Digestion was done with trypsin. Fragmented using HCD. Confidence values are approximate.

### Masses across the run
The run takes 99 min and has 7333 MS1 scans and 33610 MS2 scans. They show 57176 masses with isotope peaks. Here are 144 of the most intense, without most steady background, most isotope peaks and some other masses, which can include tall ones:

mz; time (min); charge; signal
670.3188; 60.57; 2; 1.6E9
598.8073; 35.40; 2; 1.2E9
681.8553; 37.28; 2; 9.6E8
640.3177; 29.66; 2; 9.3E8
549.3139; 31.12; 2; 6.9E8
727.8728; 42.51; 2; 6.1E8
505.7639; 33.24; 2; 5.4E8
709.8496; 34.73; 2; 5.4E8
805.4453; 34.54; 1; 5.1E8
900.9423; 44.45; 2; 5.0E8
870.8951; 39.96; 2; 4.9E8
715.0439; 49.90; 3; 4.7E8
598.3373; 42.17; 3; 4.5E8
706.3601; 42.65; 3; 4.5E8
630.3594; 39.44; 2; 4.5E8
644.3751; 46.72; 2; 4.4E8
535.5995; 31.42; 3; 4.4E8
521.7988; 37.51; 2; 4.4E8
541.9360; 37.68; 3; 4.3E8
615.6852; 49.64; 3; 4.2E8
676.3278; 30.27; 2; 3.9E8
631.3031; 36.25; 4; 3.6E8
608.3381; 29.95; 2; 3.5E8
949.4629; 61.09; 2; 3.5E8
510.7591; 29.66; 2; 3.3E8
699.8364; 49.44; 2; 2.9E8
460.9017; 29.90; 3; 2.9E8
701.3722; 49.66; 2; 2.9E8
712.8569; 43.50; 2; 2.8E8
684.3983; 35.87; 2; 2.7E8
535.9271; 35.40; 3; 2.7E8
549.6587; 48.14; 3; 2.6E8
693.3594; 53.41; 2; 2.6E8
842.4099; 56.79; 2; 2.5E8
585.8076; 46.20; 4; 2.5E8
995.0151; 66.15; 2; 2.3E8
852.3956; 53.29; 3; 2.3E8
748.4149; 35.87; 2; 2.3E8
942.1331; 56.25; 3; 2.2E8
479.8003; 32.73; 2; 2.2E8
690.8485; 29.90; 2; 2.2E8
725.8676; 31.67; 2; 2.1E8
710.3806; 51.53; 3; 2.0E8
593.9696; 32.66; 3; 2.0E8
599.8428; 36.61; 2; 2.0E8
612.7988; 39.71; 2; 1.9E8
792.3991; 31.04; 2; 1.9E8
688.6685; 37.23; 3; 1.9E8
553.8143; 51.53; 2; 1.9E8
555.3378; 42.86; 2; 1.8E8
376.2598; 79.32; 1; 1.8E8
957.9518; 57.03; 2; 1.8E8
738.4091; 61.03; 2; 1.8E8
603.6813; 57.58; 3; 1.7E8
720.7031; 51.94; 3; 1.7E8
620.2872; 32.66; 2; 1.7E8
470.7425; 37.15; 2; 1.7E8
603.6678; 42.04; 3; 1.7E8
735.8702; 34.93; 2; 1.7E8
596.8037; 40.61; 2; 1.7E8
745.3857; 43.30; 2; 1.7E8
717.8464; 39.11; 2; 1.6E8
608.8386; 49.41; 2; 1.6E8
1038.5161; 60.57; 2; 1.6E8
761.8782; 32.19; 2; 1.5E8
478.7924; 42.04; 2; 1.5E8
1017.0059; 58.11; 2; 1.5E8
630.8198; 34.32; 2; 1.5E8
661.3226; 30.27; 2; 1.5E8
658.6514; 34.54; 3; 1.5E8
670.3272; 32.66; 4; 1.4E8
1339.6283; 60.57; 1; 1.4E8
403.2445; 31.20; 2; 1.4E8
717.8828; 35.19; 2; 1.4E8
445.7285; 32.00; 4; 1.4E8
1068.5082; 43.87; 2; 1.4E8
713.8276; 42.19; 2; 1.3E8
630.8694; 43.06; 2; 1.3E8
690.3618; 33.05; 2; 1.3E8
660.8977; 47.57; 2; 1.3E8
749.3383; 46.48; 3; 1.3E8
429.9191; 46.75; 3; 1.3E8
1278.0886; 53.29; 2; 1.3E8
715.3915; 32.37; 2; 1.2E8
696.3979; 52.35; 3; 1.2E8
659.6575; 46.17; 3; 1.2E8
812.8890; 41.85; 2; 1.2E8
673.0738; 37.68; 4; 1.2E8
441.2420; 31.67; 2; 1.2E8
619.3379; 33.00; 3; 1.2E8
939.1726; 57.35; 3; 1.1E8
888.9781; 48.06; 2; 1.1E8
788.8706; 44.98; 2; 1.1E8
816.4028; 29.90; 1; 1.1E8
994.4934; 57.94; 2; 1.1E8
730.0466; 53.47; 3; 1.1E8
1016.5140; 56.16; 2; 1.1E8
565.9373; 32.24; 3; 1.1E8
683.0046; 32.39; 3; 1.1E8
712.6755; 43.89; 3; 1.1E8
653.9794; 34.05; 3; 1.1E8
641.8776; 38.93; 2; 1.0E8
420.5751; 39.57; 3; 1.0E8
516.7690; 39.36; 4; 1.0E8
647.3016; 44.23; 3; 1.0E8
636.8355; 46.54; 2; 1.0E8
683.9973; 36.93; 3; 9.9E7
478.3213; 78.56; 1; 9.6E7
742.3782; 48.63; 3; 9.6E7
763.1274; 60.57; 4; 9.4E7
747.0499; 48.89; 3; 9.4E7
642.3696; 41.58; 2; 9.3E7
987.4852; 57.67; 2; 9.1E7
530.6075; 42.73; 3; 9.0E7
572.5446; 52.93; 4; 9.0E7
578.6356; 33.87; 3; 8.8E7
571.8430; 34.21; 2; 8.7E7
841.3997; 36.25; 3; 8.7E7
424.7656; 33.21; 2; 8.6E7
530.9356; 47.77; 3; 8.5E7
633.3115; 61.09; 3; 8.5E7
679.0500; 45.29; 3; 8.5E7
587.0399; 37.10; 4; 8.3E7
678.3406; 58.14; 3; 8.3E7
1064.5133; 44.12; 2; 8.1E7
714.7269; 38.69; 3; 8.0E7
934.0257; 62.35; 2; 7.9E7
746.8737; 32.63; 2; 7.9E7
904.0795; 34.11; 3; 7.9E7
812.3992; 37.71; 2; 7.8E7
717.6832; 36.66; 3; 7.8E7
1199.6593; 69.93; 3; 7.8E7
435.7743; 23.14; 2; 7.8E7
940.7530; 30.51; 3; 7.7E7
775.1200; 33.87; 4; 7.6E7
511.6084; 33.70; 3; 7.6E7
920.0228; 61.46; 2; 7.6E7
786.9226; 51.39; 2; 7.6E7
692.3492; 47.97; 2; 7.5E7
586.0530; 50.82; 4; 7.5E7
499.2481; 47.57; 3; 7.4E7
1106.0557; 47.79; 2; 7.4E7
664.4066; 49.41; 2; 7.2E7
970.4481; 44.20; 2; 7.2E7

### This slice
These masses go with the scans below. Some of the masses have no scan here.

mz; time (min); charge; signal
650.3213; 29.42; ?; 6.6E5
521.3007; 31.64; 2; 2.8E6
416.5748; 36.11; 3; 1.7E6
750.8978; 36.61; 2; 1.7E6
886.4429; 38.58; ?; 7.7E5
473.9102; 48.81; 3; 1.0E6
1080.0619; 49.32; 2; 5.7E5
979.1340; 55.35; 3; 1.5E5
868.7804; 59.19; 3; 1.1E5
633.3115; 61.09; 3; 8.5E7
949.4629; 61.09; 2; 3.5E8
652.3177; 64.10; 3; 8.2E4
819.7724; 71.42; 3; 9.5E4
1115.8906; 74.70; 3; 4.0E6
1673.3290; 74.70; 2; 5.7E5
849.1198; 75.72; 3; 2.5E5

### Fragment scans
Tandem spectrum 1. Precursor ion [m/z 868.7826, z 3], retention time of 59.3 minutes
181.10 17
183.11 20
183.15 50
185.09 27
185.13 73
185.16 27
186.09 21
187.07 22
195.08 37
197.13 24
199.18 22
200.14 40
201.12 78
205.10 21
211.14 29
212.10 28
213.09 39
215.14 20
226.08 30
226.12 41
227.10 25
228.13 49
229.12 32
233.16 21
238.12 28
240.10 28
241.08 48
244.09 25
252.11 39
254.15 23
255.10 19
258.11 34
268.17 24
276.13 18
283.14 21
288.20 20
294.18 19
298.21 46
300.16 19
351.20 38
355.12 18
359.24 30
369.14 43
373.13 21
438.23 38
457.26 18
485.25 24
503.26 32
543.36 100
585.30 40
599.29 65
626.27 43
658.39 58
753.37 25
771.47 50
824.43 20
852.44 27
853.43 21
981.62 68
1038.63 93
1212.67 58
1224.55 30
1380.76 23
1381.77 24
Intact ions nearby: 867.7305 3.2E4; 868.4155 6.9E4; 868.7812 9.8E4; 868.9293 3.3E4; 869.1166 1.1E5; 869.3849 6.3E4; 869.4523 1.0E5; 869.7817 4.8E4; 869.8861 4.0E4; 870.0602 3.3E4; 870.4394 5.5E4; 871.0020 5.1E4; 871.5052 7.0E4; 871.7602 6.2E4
Peptide matches: {"VTFHNPGVQEDPAC[Propionamide]GPLLDAIAIR": "75%"}
Fragment matches: 183.11 (b2-H2O) | 201.12 (b2) | 254.15 (internal PGV) | 268.17 (internal GPL) | 288.20 (y2) | 298.21 (internal IAI) | 300.16 (b5++) | 355.12 (internal QED-H2O) | 359.24 (y3) | 373.13 (internal QED) | 457.26 (a4) | 485.25 (b4) | 543.36 (y5) | 599.29 (b5) | 626.27 (internal PGVQED) | 658.39 (y6) | 753.37 (b7) | 771.47 (y7) | 852.44 (b8) | 981.62 (y9) | 1038.63 (y10) | 1212.67 (y11) | 1224.55 (b11) | 1380.76 (y13) | 1381.77 (y13 isotope)

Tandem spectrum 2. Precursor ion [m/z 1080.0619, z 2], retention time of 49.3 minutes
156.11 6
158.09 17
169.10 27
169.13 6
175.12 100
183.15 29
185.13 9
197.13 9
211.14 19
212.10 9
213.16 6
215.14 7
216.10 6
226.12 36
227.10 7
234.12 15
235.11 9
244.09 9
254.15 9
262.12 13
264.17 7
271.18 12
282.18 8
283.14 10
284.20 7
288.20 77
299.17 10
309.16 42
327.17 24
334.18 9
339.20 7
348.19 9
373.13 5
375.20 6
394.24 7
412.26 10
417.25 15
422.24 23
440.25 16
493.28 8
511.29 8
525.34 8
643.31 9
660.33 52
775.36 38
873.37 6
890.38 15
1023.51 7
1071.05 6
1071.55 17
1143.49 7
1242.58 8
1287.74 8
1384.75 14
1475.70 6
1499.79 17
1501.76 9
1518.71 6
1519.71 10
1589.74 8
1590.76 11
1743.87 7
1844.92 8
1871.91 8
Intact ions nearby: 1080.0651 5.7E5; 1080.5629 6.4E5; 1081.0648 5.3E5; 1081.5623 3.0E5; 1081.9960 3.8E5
Peptide matches: {"LPAGTIAYLVNRDDNEELR": "99%"}
Fragment matches: 158.09 (y1-NH3) | 169.10 (internal PA) | 175.12 (y1) | 183.15 (a2) | 185.13 (internal IA) | 197.13 (internal TI-H2O) | 211.14 (b2) | 213.16 (internal LV) | 215.14 (internal TI) | 216.10 (internal NE-CO) | 226.12 (internal PAG) | 235.11 (internal AY) | 244.09 (internal NE) | 264.17 (b3-H2O) | 271.18 (y2-NH3) | 282.18 (b3) | 288.20 (y2) | 327.17 (internal PAGT) | 339.20 (b4) | 348.19 (internal IAY) | 373.13 (internal NEE) | 412.26 (a5) | 417.25 (y3) | 422.24 (b5-H2O) | 440.25 (b5) | 511.29 (internal PAGTIA) | 643.31 (y5-NH3) | 660.33 (y5) | 775.36 (y6) | 873.37 (y7-NH3) | 890.38 (y7) | 1023.51 (y18++) | 1071.05 (precursor-H2O++) | 1071.55 (precursor-NH3++) | 1143.49 (y9-NH3) | 1242.58 (y10-NH3) | 1384.75 (b13) | 1499.79 (b14) | 1518.71 (y12-NH3) | 1519.71 (y12-NH3 isotope) | 1589.74 (y13-NH3) | 1590.76 (y13-NH3 isotope) | 1871.91 (b17)

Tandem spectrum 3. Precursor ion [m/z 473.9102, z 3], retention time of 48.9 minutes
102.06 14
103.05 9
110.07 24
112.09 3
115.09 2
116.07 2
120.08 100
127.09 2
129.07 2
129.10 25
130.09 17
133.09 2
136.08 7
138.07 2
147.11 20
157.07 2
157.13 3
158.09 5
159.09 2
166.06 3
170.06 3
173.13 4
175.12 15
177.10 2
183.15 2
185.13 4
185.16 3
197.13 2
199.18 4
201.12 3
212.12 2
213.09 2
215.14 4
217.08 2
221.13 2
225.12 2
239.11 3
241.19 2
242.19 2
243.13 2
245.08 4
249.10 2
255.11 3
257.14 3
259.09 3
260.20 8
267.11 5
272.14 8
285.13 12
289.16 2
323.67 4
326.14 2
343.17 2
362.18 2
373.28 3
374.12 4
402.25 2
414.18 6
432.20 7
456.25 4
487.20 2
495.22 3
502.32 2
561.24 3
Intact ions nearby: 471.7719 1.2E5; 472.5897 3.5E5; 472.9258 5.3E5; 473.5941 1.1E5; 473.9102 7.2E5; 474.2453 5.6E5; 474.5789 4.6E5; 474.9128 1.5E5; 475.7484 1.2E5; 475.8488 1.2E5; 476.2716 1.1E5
Peptide matches: {"FFHELDEELLK": "99%"}
Fragment matches: 102.06 (immonium E) | 110.07 (immonium H) | 120.08 (immonium F) | 129.10 (y1-H2O) | 130.09 (y1-NH3) | 147.11 (y1) | 215.14 (internal EL-CO) | 217.08 (internal DE-CO) | 225.12 (internal EL-H2O) | 239.11 (internal HE-CO) | 242.19 (y2-H2O) | 243.13 (internal EL) | 245.08 (internal DE) | 249.10 (internal HE-H2O) | 257.14 (internal FH-CO) | 259.09 (internal EE) | 260.20 (y2) | 267.11 (internal HE) | 285.13 (internal FH) | 373.28 (y3) | 374.12 (internal DEE) | 414.18 (internal FHE) | 432.20 (b3) | 487.20 (internal ELDE) | 495.22 (internal HELD) | 502.32 (y4) | 561.24 (b4)

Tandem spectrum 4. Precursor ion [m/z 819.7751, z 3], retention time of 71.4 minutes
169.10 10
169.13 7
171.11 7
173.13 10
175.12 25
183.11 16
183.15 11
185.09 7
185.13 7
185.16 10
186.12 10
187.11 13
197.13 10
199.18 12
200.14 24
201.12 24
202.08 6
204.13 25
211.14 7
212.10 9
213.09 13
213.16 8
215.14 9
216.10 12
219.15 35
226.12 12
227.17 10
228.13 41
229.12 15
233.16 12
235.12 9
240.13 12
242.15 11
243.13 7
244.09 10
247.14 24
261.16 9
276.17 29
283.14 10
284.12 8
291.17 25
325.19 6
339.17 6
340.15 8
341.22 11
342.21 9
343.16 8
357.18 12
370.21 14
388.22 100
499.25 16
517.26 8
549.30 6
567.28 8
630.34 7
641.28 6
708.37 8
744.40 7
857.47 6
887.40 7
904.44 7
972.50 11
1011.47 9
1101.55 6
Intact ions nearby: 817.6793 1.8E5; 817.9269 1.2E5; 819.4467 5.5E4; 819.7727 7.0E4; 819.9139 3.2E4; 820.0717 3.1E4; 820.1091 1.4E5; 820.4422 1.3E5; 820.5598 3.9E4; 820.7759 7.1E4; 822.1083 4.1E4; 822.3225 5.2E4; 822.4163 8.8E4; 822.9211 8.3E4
Peptide matches: {"VFLNSDDLLLNLQDLNLEPSGK": "90%"}
Fragment matches: 186.12 (y2-H2O) | 187.11 (y2-NH3) | 204.13 (y2) | 219.15 (a2) | 247.14 (b2) | 291.17 (y3) | 341.22 (internal LLN) | 343.16 (internal DLN) | 357.18 (internal LQD) | 370.21 (y4-H2O) | 388.22 (y4) | 499.25 (y5-H2O) | 517.26 (y5) | 630.34 (y6) | 744.40 (y7) | 857.47 (y8) | 904.44 (b8) | 972.50 (y9)

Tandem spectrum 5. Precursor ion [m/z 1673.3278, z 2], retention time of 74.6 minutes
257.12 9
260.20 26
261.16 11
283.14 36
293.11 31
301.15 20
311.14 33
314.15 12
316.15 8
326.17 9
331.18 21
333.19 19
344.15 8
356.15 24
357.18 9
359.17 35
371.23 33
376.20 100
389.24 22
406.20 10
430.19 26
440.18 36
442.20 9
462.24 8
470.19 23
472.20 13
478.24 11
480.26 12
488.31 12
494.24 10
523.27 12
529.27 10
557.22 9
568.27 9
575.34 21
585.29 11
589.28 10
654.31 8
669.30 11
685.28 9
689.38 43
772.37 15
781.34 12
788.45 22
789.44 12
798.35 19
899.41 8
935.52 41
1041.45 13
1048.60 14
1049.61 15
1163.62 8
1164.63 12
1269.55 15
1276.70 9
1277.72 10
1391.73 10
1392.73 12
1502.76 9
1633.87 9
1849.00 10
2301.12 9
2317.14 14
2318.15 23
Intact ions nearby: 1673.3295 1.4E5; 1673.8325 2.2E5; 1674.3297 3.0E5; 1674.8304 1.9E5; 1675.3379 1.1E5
Peptide matches: {"FGK[Carbamyl]FYEITPEENSQLQDLDIFVNSVEIK": "90%"}
Fragment matches: 260.20 (y2) | 261.16 (internal IF) | 283.14 (internal FY-CO) | 293.11 (internal YE) | 301.15 (internal VNS) | 311.14 (internal FY) | 316.15 (internal SVE) | 344.15 (internal DLD) | 356.15 (internal PEE) | 357.18 (internal LQD) | 359.17 (b3-NH3) | 371.23 (y3-H2O) | 376.20 (b3) | 389.24 (y3) | 406.20 (internal YEI) | 430.19 (internal NSVE) | 440.18 (internal FYE) | 470.19 (internal PEEN) | 472.20 (internal QDLD) | 488.31 (y4) | 523.27 (b4) | 557.22 (internal PEENS) | 575.34 (y5) | 669.30 (b5-NH3) | 685.28 (internal PEENSQ) | 689.38 (y6) | 788.45 (y7) | 798.35 (b6-NH3) | 935.52 (y8) | 1048.60 (y9) | 1049.61 (y9 isotope) | 1163.62 (y10) | 1164.63 (y10 isotope) | 1276.70 (y11) | 1277.72 (y11 isotope) | 1391.73 (y12) | 1392.73 (y12 isotope) | 1502.76 (y13-NH3) | 2317.14 (y20) | 2318.15 (y20 isotope)

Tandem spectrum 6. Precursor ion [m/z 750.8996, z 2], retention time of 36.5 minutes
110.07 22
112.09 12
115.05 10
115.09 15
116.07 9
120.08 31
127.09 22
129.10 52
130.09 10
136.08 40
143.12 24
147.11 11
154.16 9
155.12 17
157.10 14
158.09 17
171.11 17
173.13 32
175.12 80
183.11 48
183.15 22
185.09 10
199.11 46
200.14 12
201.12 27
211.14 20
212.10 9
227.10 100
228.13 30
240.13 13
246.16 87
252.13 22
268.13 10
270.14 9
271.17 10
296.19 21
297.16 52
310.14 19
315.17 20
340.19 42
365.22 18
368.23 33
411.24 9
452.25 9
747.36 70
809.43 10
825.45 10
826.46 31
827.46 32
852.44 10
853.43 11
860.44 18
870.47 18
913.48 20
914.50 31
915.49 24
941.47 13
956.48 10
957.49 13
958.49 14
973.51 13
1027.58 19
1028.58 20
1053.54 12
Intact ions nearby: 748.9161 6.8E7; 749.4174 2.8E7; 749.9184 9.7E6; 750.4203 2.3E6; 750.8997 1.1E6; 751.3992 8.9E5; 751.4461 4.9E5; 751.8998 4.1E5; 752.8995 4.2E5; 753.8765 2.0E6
Peptide matches: {"LSTPEILPSTTDAR": "85%"}
Fragment matches: 112.09 (immonium R-NH3) | 158.09 (y1-NH3) | 173.13 (a2) | 175.12 (y1) | 183.11 (b2-H2O) | 201.12 (b2) | 246.16 (y2) | 340.19 (internal PEI) | 747.36 (y7) | 860.44 (y8)

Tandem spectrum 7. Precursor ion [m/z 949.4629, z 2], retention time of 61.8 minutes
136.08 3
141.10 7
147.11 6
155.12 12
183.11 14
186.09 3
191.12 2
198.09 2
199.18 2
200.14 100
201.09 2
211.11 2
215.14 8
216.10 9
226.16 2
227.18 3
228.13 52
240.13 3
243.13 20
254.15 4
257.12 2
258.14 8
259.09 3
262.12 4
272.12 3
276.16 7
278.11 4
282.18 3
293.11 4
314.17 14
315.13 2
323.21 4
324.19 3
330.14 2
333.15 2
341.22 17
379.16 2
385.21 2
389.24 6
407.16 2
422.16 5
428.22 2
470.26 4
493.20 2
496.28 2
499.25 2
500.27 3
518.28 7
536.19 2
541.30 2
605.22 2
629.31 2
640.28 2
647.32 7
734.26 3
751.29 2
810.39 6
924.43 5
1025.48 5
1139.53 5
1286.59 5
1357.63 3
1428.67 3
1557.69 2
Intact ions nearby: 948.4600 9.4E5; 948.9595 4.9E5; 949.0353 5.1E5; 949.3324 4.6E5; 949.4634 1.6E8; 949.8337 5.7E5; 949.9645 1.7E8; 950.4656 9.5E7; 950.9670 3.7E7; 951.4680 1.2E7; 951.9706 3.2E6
Peptide matches: {"NILEAAFNTNYEEIEK": "99%"}
Fragment matches: 136.08 (immonium Y) | 147.11 (y1) | 198.09 (internal NT-H2O) | 199.18 (internal IL-CO) | 200.14 (a2) | 201.09 (internal EA) | 211.11 (b2-NH3) | 215.14 (internal LE-CO) | 216.10 (internal NT) | 227.18 (internal IL) | 228.13 (b2) | 243.13 (internal LE) | 258.14 (y2-H2O) | 259.09 (internal EE) | 262.12 (internal FN) | 272.12 (internal EAA) | 276.16 (y2) | 278.11 (internal NY) | 293.11 (internal YE) | 314.17 (internal LEA) | 323.21 (b3-H2O) | 324.19 (b3-NH3) | 330.14 (internal NTN) | 333.15 (internal AFN) | 341.22 (b3) | 379.16 (internal TNY) | 385.21 (internal LEAA) | 389.24 (y3) | 407.16 (internal NYE) | 422.16 (internal YEE) | 470.26 (b4) | 500.27 (y4-H2O) | 518.28 (y4) | 536.19 (internal NYEE) | 541.30 (b5) | 629.31 (y5-H2O) | 647.32 (y5) | 810.39 (y6) | 924.43 (y7) | 1025.48 (y8) | 1139.53 (y9) | 1286.59 (y10) | 1357.63 (y11) | 1428.67 (y12)

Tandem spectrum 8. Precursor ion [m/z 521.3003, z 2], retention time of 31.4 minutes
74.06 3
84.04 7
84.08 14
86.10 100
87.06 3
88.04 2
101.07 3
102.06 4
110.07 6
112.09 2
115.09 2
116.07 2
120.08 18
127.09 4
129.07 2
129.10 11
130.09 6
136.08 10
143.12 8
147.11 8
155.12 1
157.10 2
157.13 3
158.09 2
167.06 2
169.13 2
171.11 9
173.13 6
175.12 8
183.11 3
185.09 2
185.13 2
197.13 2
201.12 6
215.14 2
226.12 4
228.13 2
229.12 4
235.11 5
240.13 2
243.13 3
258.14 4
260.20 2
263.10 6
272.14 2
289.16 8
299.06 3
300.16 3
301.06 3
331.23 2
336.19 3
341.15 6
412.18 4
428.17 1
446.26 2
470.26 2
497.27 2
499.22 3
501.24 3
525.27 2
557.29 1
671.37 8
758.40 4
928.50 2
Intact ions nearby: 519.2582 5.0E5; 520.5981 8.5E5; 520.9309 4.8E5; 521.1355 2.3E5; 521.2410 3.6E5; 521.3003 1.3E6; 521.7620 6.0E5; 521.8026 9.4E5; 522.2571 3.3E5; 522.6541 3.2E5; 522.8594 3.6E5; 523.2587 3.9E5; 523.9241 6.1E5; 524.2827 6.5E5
Peptide matches: {"LGLSPQDALK": "99%"}
Fragment matches: 84.04 (immonium Q-NH3) | 84.08 (immonium K-NH3) | 86.10 (immonium L/I) | 88.04 (immonium D) | 101.07 (immonium Q) | 129.10 (y1-H2O) | 130.09 (y1-NH3) | 143.12 (a2) | 147.11 (y1) | 157.10 (internal SP-CO) | 157.13 (internal AL-CO) | 171.11 (b2) | 173.13 (internal LS-CO) | 183.11 (internal LS-H2O) | 185.09 (internal SP) | 185.13 (internal AL) | 201.12 (internal LS) | 226.12 (internal PQ) | 240.13 (internal GLS-H2O) | 258.14 (internal GLS) | 260.20 (y2) | 300.16 (internal DAL) | 331.23 (y3) | 336.19 (y6++) | 341.15 (internal PQD) | 412.18 (internal PQDA) | 446.26 (y4) | 525.27 (internal PQDAL) | 557.29 (y5-NH3) | 671.37 (y6) | 758.40 (y7) | 928.50 (y9)

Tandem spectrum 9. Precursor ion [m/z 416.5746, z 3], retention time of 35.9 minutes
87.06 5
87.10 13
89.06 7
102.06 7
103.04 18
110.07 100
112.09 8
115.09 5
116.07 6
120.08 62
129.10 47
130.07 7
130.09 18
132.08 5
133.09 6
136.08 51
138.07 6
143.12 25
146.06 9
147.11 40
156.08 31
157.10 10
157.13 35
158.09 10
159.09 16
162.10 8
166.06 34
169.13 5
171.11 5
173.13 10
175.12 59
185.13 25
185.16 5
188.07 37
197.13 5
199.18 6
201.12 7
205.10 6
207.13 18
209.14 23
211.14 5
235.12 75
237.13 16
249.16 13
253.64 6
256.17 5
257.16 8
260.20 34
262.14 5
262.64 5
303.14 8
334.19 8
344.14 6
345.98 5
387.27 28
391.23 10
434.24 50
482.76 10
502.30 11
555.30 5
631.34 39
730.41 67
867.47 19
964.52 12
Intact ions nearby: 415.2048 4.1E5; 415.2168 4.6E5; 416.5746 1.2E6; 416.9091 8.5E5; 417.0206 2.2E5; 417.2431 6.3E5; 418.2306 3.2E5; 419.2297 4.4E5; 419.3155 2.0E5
Peptide matches: {"LAVPHVEDIVR": "99%"}
Fragment matches: 102.06 (immonium E) | 110.07 (immonium H) | 112.09 (immonium R-NH3) | 157.13 (a2) | 158.09 (y1-NH3) | 175.12 (y1) | 185.13 (b2) | 257.16 (y2-NH3) | 334.19 (internal VPH) | 344.14 (internal VED) | 387.27 (y3) | 434.24 (y7++) | 482.76 (y8++) | 502.30 (y4) | 631.34 (y5) | 730.41 (y6) | 867.47 (y7) | 964.52 (y8)

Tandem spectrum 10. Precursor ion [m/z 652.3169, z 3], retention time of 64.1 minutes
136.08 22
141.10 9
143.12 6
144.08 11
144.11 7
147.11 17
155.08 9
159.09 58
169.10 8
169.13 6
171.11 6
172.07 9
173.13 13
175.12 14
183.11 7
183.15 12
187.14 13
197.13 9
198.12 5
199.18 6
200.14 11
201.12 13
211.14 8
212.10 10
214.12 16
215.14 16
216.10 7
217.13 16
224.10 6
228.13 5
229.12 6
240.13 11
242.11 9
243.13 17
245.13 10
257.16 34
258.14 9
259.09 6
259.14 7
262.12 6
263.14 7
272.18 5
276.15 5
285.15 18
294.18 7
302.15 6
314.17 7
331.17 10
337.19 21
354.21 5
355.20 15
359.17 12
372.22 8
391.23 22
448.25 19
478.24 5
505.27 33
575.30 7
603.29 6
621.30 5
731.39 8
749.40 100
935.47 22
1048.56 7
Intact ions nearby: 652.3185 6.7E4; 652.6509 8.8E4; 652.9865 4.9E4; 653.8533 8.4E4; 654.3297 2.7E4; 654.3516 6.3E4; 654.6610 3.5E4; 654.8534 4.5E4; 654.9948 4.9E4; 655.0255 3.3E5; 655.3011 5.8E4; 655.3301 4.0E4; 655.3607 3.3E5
Peptide matches: no reliable match

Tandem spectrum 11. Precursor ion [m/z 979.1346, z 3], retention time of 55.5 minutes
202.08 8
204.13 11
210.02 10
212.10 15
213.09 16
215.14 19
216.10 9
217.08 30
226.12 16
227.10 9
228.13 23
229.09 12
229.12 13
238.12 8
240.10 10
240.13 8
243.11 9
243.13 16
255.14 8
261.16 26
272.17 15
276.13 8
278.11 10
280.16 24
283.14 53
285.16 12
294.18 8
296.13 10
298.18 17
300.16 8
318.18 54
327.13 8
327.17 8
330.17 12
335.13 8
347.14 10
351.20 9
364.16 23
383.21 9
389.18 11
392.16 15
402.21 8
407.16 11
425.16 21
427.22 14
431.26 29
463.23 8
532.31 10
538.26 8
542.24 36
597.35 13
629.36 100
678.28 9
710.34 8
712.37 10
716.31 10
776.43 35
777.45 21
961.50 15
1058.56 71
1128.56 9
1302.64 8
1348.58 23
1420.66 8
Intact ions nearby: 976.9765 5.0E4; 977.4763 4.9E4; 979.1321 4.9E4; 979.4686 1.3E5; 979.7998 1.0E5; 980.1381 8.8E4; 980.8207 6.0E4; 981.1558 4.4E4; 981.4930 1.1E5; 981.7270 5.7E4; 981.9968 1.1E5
Peptide matches: {"GGGGYVGNAYSNAPAPSIEDPGQFPTLGGGK": "90%"}
Fragment matches: 204.13 (y2) | 228.13 (internal LGG) | 229.09 (b4) | 240.13 (internal APA) | 243.11 (internal GNA) | 261.16 (y3) | 278.11 (internal GGY) | 280.16 (internal PSI-H2O) | 283.14 (internal NAP) | 285.16 (internal LGGG) | 298.18 (internal PSI) | 318.18 (y4) | 330.17 (internal SIE) | 335.13 (internal GGGY) | 364.16 (a5) | 392.16 (b5) | 427.22 (internal PSIE) | 431.26 (y5) | 532.31 (y6) | 629.36 (y7) | 716.31 (b9-NH3) | 776.43 (y8) | 961.50 (y10) | 1058.56 (y11) | 1128.56 (y23-H2O++) | 1302.64 (y13)

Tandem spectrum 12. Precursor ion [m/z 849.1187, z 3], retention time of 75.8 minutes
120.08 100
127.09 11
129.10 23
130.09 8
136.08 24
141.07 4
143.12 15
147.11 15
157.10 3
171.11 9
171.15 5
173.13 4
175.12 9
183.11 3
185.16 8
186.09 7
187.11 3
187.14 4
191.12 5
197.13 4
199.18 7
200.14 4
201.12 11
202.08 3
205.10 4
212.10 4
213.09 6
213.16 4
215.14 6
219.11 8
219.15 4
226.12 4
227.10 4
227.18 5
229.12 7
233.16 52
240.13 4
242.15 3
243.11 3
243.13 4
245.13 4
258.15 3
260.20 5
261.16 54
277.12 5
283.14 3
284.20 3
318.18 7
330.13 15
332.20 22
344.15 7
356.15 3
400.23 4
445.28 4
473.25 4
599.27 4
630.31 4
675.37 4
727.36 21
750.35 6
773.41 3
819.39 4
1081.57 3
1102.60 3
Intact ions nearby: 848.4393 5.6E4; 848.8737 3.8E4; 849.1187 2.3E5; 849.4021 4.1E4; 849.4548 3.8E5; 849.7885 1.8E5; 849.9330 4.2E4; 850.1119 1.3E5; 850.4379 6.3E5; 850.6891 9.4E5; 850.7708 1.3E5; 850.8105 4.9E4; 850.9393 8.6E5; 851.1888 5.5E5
Peptide matches: {"LFAVVDDIFGLFQGHIDNVANLK": "90%"}
Fragment matches: 120.08 (immonium F) | 129.10 (y1-H2O) | 130.09 (y1-NH3) | 143.12 (internal AV-CO) | 147.11 (y1) | 171.11 (internal AV) | 186.09 (internal QG) | 191.12 (internal FA-CO) | 201.12 (internal DI-CO) | 205.10 (internal FG) | 219.11 (internal FA) | 229.12 (internal DI) | 233.16 (a2) | 260.20 (y2) | 261.16 (b2) | 318.18 (internal FAV) | 330.13 (internal VDD) | 332.20 (b3) | 344.15 (internal DDI) | 445.28 (y4) | 773.41 (y7)

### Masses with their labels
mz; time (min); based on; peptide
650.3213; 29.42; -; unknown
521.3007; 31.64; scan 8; LGLSPQDALK
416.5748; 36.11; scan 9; LAVPHVEDIVR
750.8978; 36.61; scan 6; LSTPEILPSTTDAR
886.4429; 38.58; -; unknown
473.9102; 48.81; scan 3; FFHELDEELLK
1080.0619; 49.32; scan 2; LPAGTIAYLVNRDDNEELR
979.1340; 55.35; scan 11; GGGGYVGNAYSNAPAPSIEDPGQFPTLGGGK
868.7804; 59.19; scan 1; VTFHNPGVQEDPAC[Propionamide]GPLLDAIAIR (uncertain)
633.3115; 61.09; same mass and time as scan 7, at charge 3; NILEAAFNTNYEEIEK
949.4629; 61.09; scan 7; NILEAAFNTNYEEIEK
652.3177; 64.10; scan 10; unknown
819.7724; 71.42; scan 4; VFLNSDDLLLNLQDLNLEPSGK
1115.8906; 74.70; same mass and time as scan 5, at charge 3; FGK[Carbamyl]FYEITPEENSQLQDLDIFVNSVEIK
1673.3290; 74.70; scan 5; FGK[Carbamyl]FYEITPEENSQLQDLDIFVNSVEIK
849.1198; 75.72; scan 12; LFAVVDDIFGLFQGHIDNVANLK